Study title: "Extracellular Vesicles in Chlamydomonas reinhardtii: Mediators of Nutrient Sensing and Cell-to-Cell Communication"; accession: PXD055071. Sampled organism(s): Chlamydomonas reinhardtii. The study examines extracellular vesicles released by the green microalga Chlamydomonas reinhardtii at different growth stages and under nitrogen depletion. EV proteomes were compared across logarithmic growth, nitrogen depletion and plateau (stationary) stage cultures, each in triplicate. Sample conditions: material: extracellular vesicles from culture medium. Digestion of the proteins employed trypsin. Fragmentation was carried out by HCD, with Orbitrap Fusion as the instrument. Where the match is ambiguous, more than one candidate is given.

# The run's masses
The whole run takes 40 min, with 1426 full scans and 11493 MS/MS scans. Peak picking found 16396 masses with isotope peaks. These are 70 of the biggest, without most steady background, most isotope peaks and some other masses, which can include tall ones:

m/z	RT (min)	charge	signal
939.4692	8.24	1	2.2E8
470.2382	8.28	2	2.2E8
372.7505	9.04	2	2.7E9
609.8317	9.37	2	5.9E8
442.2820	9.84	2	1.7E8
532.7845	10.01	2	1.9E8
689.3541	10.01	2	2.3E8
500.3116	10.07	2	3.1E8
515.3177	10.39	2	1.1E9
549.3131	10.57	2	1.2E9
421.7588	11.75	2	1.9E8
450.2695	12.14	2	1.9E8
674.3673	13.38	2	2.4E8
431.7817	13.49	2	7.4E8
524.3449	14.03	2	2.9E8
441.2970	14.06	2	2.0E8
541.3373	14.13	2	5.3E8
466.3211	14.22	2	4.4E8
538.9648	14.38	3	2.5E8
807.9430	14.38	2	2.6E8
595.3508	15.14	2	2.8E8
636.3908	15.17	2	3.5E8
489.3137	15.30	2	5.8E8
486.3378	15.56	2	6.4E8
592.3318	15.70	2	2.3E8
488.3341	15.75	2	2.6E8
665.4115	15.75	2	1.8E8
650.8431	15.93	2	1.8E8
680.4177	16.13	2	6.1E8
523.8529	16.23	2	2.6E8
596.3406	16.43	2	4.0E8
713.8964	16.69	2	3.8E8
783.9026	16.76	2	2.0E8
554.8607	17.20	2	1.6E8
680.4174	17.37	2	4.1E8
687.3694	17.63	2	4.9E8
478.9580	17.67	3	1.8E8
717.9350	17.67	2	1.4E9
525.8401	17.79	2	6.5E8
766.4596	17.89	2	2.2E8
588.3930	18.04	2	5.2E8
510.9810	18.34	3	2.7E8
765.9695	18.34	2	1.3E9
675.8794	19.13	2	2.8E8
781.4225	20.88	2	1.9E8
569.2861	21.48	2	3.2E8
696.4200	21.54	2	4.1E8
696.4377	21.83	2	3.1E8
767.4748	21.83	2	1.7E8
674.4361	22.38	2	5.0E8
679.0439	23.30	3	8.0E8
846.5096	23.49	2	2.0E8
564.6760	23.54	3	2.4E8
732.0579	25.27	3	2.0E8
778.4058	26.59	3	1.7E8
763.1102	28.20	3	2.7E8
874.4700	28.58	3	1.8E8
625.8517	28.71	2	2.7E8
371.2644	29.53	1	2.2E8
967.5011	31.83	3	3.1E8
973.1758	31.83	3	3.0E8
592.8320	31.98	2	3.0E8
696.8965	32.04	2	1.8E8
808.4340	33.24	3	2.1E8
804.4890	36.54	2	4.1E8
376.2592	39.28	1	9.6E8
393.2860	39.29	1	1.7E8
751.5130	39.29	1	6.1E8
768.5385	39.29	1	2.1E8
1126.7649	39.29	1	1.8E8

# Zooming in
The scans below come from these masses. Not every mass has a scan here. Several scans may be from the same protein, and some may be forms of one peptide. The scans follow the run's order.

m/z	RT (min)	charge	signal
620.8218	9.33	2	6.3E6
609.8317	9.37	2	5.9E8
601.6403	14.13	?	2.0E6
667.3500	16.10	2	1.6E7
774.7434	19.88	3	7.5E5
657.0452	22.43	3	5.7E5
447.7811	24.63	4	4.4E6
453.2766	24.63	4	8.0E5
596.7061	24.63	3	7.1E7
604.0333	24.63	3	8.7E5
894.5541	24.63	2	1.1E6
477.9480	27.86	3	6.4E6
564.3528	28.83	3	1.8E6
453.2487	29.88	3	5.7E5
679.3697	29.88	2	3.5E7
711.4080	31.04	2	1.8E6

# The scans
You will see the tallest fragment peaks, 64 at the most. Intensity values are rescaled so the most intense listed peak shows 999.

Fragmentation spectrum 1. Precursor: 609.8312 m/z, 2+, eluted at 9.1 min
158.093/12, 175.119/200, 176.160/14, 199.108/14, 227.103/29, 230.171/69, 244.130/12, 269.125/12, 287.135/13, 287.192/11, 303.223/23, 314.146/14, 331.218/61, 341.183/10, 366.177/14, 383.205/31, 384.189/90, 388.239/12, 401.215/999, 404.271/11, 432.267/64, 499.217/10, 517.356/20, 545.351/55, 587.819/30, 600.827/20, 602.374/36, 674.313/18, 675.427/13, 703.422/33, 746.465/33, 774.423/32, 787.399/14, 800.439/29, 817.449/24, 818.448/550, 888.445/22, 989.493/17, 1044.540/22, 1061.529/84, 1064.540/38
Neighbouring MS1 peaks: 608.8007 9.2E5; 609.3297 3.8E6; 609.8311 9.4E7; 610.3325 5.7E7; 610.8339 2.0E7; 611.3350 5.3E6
Candidate: (+229.16)-TTLGTDPER (prob. 99%)
Source protein: FAS1 domain-containing protein (CHLRE_09g394200v5, A0A2K3DDA0)
Fragment assignments:
158.093 → y(1)-NH3
175.119 → y(1)
199.108 → int. PE-CO
227.103 → int. PE
230.171 → whole tag
287.135 → y(2)-NH3
303.223 → a(1)
331.218 → b(1)
383.205 → y(3)-H2O
384.189 → y(3)-NH3
401.215 → y(3)
404.271 → a(2)
432.267 → b(2)
499.217 → y(4)-NH3
517.356 → a(3)
545.351 → b(3)
600.827 → prec-H2O++
602.374 → b(4)
674.313 → y(6)
675.427 → a(5)
703.422 → b(5)
787.399 → y(7)
800.439 → b(6)-H2O
818.448 → b(6)
888.445 → y(8)
1044.540 → b(8)

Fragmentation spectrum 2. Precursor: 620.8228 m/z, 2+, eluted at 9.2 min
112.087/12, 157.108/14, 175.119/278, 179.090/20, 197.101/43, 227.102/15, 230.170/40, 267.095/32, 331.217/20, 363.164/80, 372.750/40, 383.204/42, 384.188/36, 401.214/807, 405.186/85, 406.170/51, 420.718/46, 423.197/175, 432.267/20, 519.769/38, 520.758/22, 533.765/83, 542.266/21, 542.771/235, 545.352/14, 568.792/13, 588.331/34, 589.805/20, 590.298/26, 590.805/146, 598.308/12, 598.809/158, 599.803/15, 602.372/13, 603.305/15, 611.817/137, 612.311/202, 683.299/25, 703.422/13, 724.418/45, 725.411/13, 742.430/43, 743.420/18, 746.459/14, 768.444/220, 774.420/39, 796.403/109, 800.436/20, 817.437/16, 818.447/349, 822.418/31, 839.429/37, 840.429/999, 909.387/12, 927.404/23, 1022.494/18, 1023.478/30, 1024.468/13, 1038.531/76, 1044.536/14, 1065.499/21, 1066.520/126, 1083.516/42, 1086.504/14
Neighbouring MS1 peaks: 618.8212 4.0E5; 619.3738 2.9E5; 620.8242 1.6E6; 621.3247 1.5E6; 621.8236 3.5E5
Compared with scan 1, this peptide measures about 21.98 Da heavier. Recurring here: scan 1's b(1), b(2), b(3), b(4), b(5), y(1) and y(3). Shifted by that mass: scan 1's b(6) to 840.429, b(8) to 1066.520.
Candidate: (+229.16)-TTLGTDPER, carrying a sodium ion in place of a proton (+21.982 Da) at an undetermined site (prob. 90%)
Source protein: FAS1 domain-containing protein (CHLRE_09g394200v5, A0A2K3DDA0)
Fragment assignments:
112.087 → immonium R-NH3
157.108 → y(1)-H2O
175.119 → y(1)
227.102 → int. PE
230.170 → whole tag
331.217 → b(1)
383.204 → y(3)-H2O
384.188 → y(3)-NH3
401.214 → y(3)
432.267 → b(2)
545.352 → b(3)
602.372 → b(4)
611.817 → prec-H2O++
612.311 → prec-NH3++
703.422 → b(5)
822.418 → b(6)-H2O
840.429 → b(6)
1038.531 → a(8)
1066.520 → b(8)

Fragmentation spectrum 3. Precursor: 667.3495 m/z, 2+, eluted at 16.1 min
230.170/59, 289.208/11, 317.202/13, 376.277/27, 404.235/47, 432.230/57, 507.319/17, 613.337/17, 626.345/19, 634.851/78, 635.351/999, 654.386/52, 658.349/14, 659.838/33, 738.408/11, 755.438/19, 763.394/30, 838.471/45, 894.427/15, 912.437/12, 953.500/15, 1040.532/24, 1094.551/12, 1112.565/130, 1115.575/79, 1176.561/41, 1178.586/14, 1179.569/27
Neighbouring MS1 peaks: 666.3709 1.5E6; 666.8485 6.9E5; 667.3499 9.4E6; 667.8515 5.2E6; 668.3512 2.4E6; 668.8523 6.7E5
Candidate: (+229.16)-SDM(+15.99)TFMK(+229.16) (prob. 90%)
Source protein: FAS1 domain-containing protein (CHLRE_09g394200v5, A0A2K3DDA0)
Fragment assignments:
230.170 → whole tag
289.208 → a(1)
317.202 → b(1)
376.277 → y(1)
404.235 → a(2)
432.230 → b(2)
507.319 → y(2)
635.351 → prec-CH4SO++
654.386 → y(3)
658.349 → prec-H2O++
738.408 → y(4)-NH3
755.438 → y(4)
838.471 → y(5)-CH4SO
894.427 → b(6)-CH4SO
953.500 → y(6)-CH4SO

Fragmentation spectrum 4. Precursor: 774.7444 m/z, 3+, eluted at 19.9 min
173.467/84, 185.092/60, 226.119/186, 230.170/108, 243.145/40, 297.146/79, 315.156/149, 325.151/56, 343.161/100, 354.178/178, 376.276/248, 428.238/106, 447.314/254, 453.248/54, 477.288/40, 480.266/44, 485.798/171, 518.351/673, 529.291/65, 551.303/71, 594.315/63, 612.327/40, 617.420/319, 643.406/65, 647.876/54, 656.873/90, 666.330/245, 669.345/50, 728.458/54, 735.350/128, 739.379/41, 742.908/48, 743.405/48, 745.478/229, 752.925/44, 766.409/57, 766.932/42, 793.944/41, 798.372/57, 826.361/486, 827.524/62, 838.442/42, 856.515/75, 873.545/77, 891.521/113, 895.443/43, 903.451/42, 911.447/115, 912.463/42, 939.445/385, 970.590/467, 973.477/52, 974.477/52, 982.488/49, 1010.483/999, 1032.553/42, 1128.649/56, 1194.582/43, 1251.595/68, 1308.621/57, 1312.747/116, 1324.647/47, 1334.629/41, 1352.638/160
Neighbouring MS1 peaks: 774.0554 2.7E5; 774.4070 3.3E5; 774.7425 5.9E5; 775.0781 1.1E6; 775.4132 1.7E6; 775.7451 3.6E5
Candidate: (+229.16)-SYADC(+57.02)IAPSGTPQQVAAK(+229.16) (prob. 99%)
Source protein: a variant or close relative of FAS1 domain-containing protein (CHLRE_09g394200v5, A0A2K3DDA0)
Fragment assignments:
185.092 → int. PS
226.119 → int. PQ
230.170 → whole tag
343.161 → int. PSGT
354.178 → int. PQQ
376.276 → y(1)
447.314 → y(2)
453.248 → int. PQQV
477.288 → y(7)-NH3++
480.266 → b(2)
485.798 → y(7)++
518.351 → y(3)
551.303 → b(3)
617.420 → y(4)
647.876 → y(11)-H2O++
656.873 → y(11)++
666.330 → b(4)
669.345 → y(17)+++
728.458 → y(5)-NH3
745.478 → y(5)
798.372 → a(5)
826.361 → b(5)
856.515 → y(6)-NH3
873.545 → y(6)
911.447 → a(6)
939.445 → b(6)
970.590 → y(7)
982.488 → a(7)
1010.483 → b(7)
1128.649 → y(9)
1251.595 → b(10)
1312.747 → y(11)
1324.647 → a(11)
1334.629 → b(11)-H2O
1352.638 → b(11)

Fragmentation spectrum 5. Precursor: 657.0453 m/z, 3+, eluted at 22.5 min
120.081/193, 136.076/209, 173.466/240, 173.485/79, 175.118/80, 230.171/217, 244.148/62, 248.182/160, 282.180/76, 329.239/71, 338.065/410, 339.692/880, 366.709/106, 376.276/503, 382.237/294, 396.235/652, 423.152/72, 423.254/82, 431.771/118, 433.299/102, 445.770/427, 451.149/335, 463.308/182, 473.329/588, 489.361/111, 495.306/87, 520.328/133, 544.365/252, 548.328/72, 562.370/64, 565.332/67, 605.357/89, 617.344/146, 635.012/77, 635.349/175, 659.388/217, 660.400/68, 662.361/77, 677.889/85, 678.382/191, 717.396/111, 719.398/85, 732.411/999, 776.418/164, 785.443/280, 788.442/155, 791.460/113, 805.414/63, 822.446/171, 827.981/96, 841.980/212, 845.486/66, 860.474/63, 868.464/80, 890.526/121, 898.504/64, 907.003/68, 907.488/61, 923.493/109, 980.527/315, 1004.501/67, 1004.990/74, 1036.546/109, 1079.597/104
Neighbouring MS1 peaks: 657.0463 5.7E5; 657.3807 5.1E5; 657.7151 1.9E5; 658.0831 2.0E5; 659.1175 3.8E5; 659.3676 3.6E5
Candidate: (+229.16)-VPHDIVVGTYDAPK(+229.16) (prob. 99%)
Source protein: a variant or close relative of FAS1 domain-containing protein (CHLRE_09g394200v5, A0A2K3DDA0)
Fragment assignments:
136.076 → immonium Y
230.171 → whole tag
282.180 → b(3)++
329.239 → b(1)
339.692 → b(4)++
376.276 → y(1)
396.235 → b(5)++
445.770 → b(6)++
473.329 → y(2)
495.306 → b(7)++
544.365 → y(3)
565.332 → b(9)-H2O++
659.388 → y(4)
678.382 → b(4)
791.460 → b(5)
890.526 → b(6)
923.493 → y(6)
980.527 → y(7)
1079.597 → y(8)

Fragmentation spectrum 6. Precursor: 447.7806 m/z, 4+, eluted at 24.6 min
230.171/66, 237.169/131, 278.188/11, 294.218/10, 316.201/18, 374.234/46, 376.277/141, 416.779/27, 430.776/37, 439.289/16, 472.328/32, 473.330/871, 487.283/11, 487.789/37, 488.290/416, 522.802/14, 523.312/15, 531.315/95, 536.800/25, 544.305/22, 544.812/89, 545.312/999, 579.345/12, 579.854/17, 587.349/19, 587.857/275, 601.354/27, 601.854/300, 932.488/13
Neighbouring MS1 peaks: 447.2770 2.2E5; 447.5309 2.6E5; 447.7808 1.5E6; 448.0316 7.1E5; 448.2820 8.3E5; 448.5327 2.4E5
Candidate: (+229.16)-K(+229.16)C(+57.02)IDNLLPK(+229.16) (prob. 99%)
Source protein: FAS1 domain-containing protein (CHLRE_09g394200v5, A0A2K3DDA0)
Fragment assignments:
230.171 → whole tag
237.169 → y(2)++
294.218 → b(1)++
374.234 → b(2)++
376.277 → y(1)
430.776 → b(3)++
473.330 → y(2)
488.290 → b(4)++
536.800 → b(5)-NH3++
545.312 → b(5)++
601.854 → b(6)++

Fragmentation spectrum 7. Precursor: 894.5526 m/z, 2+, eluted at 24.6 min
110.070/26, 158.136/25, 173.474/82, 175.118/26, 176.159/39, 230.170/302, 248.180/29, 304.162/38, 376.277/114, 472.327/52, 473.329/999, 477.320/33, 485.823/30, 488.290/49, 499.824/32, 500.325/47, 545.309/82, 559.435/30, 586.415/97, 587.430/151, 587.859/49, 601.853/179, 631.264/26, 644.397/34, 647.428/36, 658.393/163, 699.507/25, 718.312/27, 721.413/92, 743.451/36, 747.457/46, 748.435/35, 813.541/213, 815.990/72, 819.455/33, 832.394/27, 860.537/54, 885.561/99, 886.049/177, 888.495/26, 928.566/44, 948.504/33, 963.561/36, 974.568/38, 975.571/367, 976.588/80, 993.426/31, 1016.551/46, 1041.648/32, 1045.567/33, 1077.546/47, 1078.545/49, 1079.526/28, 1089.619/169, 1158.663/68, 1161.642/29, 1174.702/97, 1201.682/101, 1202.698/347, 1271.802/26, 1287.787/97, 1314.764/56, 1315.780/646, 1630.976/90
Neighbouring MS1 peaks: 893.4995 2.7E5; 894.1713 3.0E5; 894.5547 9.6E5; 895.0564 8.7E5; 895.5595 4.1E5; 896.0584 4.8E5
The same neutral mass as scan 6, at another charge and at about the same time. Shared peaks include scan 6's b(4)++, b(5)++, b(6)++, y(1) and y(2).
Candidate: (+229.16)-K(+229.16)C(+57.02)IDNLLPK(+229.16) (prob. 99%)
Source protein: FAS1 domain-containing protein (CHLRE_09g394200v5, A0A2K3DDA0)
Fragment assignments:
230.170 → whole tag
376.277 → y(1)
473.329 → y(2)
488.290 → b(4)++
545.309 → b(5)++
559.435 → a(1)
586.415 → y(3)
587.430 → b(1)
601.853 → b(6)++
658.393 → b(7)++
699.507 → y(4)
747.457 → b(2)
813.541 → y(5)
860.537 → b(3)
885.561 → prec-H2O++
886.049 → prec-NH3++
928.566 → y(6)
975.571 → b(4)
1041.648 → y(7)
1089.619 → b(5)
1174.702 → a(6)
1201.682 → y(8)
1202.698 → b(6)
1287.787 → a(7)
1315.780 → b(7)

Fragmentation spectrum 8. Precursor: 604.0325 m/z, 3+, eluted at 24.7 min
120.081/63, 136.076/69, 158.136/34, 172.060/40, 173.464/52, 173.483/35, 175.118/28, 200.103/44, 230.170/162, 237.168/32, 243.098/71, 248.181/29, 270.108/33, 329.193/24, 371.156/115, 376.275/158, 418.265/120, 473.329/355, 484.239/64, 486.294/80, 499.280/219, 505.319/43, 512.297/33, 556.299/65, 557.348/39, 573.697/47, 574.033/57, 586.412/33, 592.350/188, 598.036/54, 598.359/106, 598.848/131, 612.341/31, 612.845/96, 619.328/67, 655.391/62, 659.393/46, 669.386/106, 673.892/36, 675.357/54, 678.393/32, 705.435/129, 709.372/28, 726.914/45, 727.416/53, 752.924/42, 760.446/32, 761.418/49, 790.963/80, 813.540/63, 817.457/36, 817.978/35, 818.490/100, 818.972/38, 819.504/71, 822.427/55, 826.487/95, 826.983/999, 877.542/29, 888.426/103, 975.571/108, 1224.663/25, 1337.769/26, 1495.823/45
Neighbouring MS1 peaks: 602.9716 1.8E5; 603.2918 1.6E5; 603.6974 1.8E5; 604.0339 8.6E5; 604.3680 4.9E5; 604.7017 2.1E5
Compared with scan 6, this peptide measures about 21.98 Da heavier. The peaks in common include that scan's y(1), y(2) and y(2)++. Moved by the same mass, divided by the ion's charge: scan 6's b(4)++ to 499.280, b(5)++ to 556.299, b(6)++ to 612.845.
Candidate: (+229.16)-K(+229.16)C(+57.02)IDNLLPK(+229.16) and a sodium ion in place of a proton (+21.982 Da), position not fixed by the fragments (prob. 90%)
Source protein: FAS1 domain-containing protein (CHLRE_09g394200v5, A0A2K3DDA0)
Fragment assignments:
230.170 → whole tag
237.168 → y(2)++
376.275 → y(1)
473.329 → y(2)
499.280 → b(4)++
556.299 → b(5)++
586.412 → y(3)
598.036 → prec-H2O+++
598.359 → prec-NH3+++
612.341 → y(8)++
612.845 → b(6)++
669.386 → b(7)++
813.540 → y(5)
1224.663 → b(6)
1337.769 → b(7)

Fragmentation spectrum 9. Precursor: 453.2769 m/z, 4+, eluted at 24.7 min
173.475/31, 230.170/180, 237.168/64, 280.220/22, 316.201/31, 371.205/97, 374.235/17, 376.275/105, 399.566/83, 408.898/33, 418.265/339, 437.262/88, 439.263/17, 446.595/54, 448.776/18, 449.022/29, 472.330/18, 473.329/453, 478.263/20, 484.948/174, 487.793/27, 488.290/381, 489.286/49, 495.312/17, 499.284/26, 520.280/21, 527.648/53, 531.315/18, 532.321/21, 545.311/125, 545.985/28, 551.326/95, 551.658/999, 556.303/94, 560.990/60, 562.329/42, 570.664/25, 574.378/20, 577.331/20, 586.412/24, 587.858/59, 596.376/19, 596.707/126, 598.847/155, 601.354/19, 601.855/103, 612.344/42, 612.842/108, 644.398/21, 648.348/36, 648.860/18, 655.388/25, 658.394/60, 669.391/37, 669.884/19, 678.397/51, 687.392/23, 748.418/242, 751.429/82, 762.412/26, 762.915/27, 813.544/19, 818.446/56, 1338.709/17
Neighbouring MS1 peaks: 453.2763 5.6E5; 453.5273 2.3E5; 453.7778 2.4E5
The same neutral mass as scan 8, at another charge and at about the same time. Shared peaks include that scan's b(6)++, b(7)++, y(1), y(2), y(2)++, y(3), y(5) and y(8)++.
Candidate: (+229.16)-K(+229.16)C(+57.02)IDNLLPK(+229.16) and a sodium ion in place of a proton (+21.982 Da), position not fixed by the fragments (prob. 90%)
Source protein: FAS1 domain-containing protein (CHLRE_09g394200v5, A0A2K3DDA0)
Fragment assignments:
230.170 → whole tag
237.168 → y(2)++
374.235 → b(2)++
376.275 → y(1)
448.776 → prec-H2O++++
449.022 → prec-NH3++++
473.329 → y(2)
499.284 → b(4)++
532.321 → y(7)++
556.303 → b(5)++
586.412 → y(3)
612.344 → y(8)++
612.842 → b(6)++
669.391 → b(7)++
813.544 → y(5)

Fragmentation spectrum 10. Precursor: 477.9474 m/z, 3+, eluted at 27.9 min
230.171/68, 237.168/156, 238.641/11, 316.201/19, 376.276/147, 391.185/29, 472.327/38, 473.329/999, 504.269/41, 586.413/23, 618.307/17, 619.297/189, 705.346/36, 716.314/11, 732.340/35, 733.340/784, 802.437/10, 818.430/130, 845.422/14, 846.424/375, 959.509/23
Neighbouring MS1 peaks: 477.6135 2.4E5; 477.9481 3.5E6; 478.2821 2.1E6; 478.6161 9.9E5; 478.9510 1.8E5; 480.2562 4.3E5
Candidate: no reliable match

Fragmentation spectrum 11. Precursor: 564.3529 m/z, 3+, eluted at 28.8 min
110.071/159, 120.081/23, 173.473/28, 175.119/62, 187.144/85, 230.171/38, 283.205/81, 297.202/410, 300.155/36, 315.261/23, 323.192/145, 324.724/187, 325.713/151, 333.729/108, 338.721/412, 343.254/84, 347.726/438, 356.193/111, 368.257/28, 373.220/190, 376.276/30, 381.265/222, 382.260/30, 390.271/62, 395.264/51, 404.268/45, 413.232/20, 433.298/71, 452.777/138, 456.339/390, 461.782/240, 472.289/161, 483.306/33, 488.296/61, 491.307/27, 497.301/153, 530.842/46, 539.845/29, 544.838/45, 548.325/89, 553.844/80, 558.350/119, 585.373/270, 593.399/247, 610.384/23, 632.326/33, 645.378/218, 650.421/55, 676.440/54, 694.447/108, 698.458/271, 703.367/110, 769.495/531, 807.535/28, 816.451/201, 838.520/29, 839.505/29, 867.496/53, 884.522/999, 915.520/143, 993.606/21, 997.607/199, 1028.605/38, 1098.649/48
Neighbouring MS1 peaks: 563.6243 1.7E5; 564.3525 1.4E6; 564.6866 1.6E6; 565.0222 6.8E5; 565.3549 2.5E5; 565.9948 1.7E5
Candidate: (+229.16)-ILHTIN(+0.98)ALLVPTR (prob. 99%)
Source protein: a variant or close relative of FAS1 domain-containing protein (CHLRE_09g394200v5, A0A2K3DDA0)
Fragment assignments:
110.071 → immonium H
175.119 → y(1)
230.171 → whole tag
297.202 → b(3)++
300.155 → int. IN(+0.98)A
315.261 → a(1)
338.721 → b(4)-H2O++
343.254 → b(1)
347.726 → b(4)++
356.193 → y(3)-NH3
373.220 → y(3)
395.264 → b(5)-H2O++
404.268 → b(5)++
452.777 → b(6)-H2O++
456.339 → b(2)
461.782 → b(6)++
472.289 → y(4)
488.296 → b(7)-H2O++
497.301 → b(7)++
544.838 → b(8)-H2O++
553.844 → b(8)++
558.350 → prec-H2O+++
585.373 → y(5)
593.399 → b(3)
610.384 → b(9)++
676.440 → b(4)-H2O
694.447 → b(4)
698.458 → y(6)
769.495 → y(7)
807.535 → b(5)
867.496 → y(8)-NH3
884.522 → y(8)
997.607 → y(9)
1098.649 → y(10)

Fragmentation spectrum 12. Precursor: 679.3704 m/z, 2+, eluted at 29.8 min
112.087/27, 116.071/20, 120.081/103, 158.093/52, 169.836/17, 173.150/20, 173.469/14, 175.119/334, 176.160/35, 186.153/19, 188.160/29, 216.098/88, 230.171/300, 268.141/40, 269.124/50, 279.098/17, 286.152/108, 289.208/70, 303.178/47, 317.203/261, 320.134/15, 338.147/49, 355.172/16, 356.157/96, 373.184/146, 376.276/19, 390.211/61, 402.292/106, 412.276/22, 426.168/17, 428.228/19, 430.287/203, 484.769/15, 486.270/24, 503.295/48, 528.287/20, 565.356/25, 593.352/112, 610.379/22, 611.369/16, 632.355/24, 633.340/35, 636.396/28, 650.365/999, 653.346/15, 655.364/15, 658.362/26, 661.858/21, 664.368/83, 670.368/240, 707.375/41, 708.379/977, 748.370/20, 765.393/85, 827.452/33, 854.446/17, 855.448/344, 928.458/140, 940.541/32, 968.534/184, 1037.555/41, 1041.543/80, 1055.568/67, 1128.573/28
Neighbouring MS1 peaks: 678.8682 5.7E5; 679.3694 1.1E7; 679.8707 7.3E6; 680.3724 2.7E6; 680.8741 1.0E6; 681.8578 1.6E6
Candidate: (+229.16)-SIYDFLSQR (prob. 99%)
Source protein: a variant or close relative of FAS1 domain-containing protein (CHLRE_09g394200v5, A0A2K3DDA0)
Fragment assignments:
112.087 → immonium R-NH3
120.081 → immonium F
158.093 → y(1)-NH3
175.119 → y(1)
216.098 → int. SQ
230.171 → whole tag
279.098 → int. YD
286.152 → y(2)-NH3
289.208 → a(1)
303.178 → y(2)
317.203 → b(1)
373.184 → y(3)-NH3
390.211 → y(3)
402.292 → a(2)
412.276 → b(2)-H2O
426.168 → int. YDF
430.287 → b(2)
486.270 → y(4)-NH3
503.295 → y(4)
565.356 → a(3)
593.352 → b(3)
632.355 → y(5)-H2O
633.340 → y(5)-NH3
650.365 → y(5)
670.368 → prec-H2O++
708.379 → b(4)
748.370 → y(6)-NH3
765.393 → y(6)
827.452 → a(5)
855.448 → b(5)
928.458 → y(7)
940.541 → a(6)
968.534 → b(6)
1037.555 → b(7)-H2O
1041.543 → y(8)
1055.568 → b(7)

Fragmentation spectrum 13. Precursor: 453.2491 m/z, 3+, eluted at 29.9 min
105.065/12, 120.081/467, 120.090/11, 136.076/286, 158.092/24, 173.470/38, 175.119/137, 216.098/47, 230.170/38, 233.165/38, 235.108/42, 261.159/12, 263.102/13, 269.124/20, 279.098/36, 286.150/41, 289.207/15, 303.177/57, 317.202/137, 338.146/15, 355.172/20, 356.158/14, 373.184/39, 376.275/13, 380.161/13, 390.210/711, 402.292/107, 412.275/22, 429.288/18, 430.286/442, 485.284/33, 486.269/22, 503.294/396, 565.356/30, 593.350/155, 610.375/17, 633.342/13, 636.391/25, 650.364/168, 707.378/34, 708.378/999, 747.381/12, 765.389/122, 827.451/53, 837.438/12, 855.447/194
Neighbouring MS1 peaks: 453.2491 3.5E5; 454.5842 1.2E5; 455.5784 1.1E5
The same neutral mass as scan 12, in a different charge state and at about the same time. The peaks in common include scan 12's b(4), b(5), y(1), y(2), y(3), y(4), y(5) and y(6).
Candidate: (+229.16)-SIYDFLSQR (prob. 99%)
Source protein: a variant or close relative of FAS1 domain-containing protein (CHLRE_09g394200v5, A0A2K3DDA0)
Fragment assignments:
120.081 → immonium F
136.076 → immonium Y
158.092 → y(1)-NH3
175.119 → y(1)
216.098 → int. SQ
230.170 → whole tag
233.165 → int. FL-CO
235.108 → int. DF-CO
261.159 → int. FL
263.102 → int. DF
279.098 → int. YD
286.150 → y(2)-NH3
289.207 → a(1)
303.177 → y(2)
317.202 → b(1)
373.184 → y(3)-NH3
390.210 → y(3)
402.292 → a(2)
412.275 → b(2)-H2O
430.286 → b(2)
485.284 → y(4)-H2O
486.269 → y(4)-NH3
503.294 → y(4)
565.356 → a(3)
593.350 → b(3)
633.342 → y(5)-NH3
650.364 → y(5)
708.378 → b(4)
747.381 → y(6)-H2O
765.389 → y(6)
827.451 → a(5)
837.438 → b(5)-H2O
855.447 → b(5)

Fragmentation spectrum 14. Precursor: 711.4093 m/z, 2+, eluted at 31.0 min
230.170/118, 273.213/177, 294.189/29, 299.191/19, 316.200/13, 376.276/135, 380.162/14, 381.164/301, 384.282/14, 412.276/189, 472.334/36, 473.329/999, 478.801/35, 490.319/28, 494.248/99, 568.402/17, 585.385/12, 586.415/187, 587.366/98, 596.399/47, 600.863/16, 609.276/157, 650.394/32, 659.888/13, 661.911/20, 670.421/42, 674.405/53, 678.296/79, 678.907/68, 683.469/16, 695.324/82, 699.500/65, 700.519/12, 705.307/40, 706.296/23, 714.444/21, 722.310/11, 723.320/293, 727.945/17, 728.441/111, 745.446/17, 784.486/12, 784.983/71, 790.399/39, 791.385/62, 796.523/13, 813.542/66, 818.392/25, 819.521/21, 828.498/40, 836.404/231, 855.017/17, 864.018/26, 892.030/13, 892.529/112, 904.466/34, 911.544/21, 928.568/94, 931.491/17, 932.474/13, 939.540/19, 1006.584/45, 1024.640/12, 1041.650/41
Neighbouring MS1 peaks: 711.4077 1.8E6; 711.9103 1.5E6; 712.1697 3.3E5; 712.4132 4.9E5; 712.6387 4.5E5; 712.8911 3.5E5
Relative to scan 7, the neutral mass is about 366.29 Da lighter. Recurring here: that scan's y(1), y(2), y(3), y(4), y(5), y(6) and y(7). Shifted by that mass: scan 7's b(2) to 381.164 (b(1) here), b(3) to 494.248 (b(2) here), b(4) to 609.276 (b(3) here), b(5) to 723.320 (b(4) here), b(6) to 836.404 (b(5) here).
Candidate: (+229.16)-C(+47.98)IDNLLPK(+229.16) (prob. 90%)
Source protein: FAS1 domain-containing protein (CHLRE_09g394200v5, A0A2K3DDA0)
Fragment assignments:
230.170 → whole tag
376.276 → y(1)
381.164 → b(1)
473.329 → y(2)
494.248 → b(2)
568.402 → y(3)-H2O
586.415 → y(3)
609.276 → b(3)
695.324 → a(4)
699.500 → y(4)
705.307 → b(4)-H2O
706.296 → b(4)-NH3
723.320 → b(4)
813.542 → y(5)
818.392 → b(5)-H2O
836.404 → b(5)
911.544 → y(6)-NH3
928.568 → y(6)
1041.650 → y(7)

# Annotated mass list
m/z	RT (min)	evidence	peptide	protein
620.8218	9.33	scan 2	(+229.16)-TTLGTDPER plus a sodium ion in place of a proton (+21.982 Da), site not determined	FAS1 domain-containing protein (A0A2K3DDA0)
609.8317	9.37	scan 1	(+229.16)-TTLGTDPER	FAS1 domain-containing protein (A0A2K3DDA0)
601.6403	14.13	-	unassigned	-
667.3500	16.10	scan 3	(+229.16)-SDM(+15.99)TFMK(+229.16)	FAS1 domain-containing protein (A0A2K3DDA0)
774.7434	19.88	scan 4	(+229.16)-SYADC(+57.02)IAPSGTPQQVAAK(+229.16)	a variant or close relative of FAS1 domain-containing protein (A0A2K3DDA0)
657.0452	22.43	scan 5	(+229.16)-VPHDIVVGTYDAPK(+229.16)	a variant or close relative of FAS1 domain-containing protein (A0A2K3DDA0)
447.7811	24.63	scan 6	(+229.16)-K(+229.16)C(+57.02)IDNLLPK(+229.16)	FAS1 domain-containing protein (A0A2K3DDA0)
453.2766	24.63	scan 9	(+229.16)-K(+229.16)C(+57.02)IDNLLPK(+229.16) plus a sodium ion in place of a proton (+21.982 Da), site not determined	FAS1 domain-containing protein (A0A2K3DDA0)
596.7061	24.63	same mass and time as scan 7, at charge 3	(+229.16)-K(+229.16)C(+57.02)IDNLLPK(+229.16)	FAS1 domain-containing protein (A0A2K3DDA0)
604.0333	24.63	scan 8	(+229.16)-K(+229.16)C(+57.02)IDNLLPK(+229.16) plus a sodium ion in place of a proton (+21.982 Da), site not determined	FAS1 domain-containing protein (A0A2K3DDA0)
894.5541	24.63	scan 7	(+229.16)-K(+229.16)C(+57.02)IDNLLPK(+229.16)	FAS1 domain-containing protein (A0A2K3DDA0)
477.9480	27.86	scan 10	unassigned	-
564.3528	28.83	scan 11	(+229.16)-ILHTIN(+0.98)ALLVPTR	a variant or close relative of FAS1 domain-containing protein (A0A2K3DDA0)
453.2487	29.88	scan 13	(+229.16)-SIYDFLSQR	a variant or close relative of FAS1 domain-containing protein (A0A2K3DDA0)
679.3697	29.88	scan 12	(+229.16)-SIYDFLSQR	a variant or close relative of FAS1 domain-containing protein (A0A2K3DDA0)
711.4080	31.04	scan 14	(+229.16)-C(+47.98)IDNLLPK(+229.16)	FAS1 domain-containing protein (A0A2K3DDA0)

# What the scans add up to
- Scans 1, 2, 3, 4, 5, 6, 7, 8, 9, 11, 12, 13 and 14: 8 peptides of FAS1 domain-containing protein (CHLRE_09g394200v5, A0A2K3DDA0) or of its close relatives.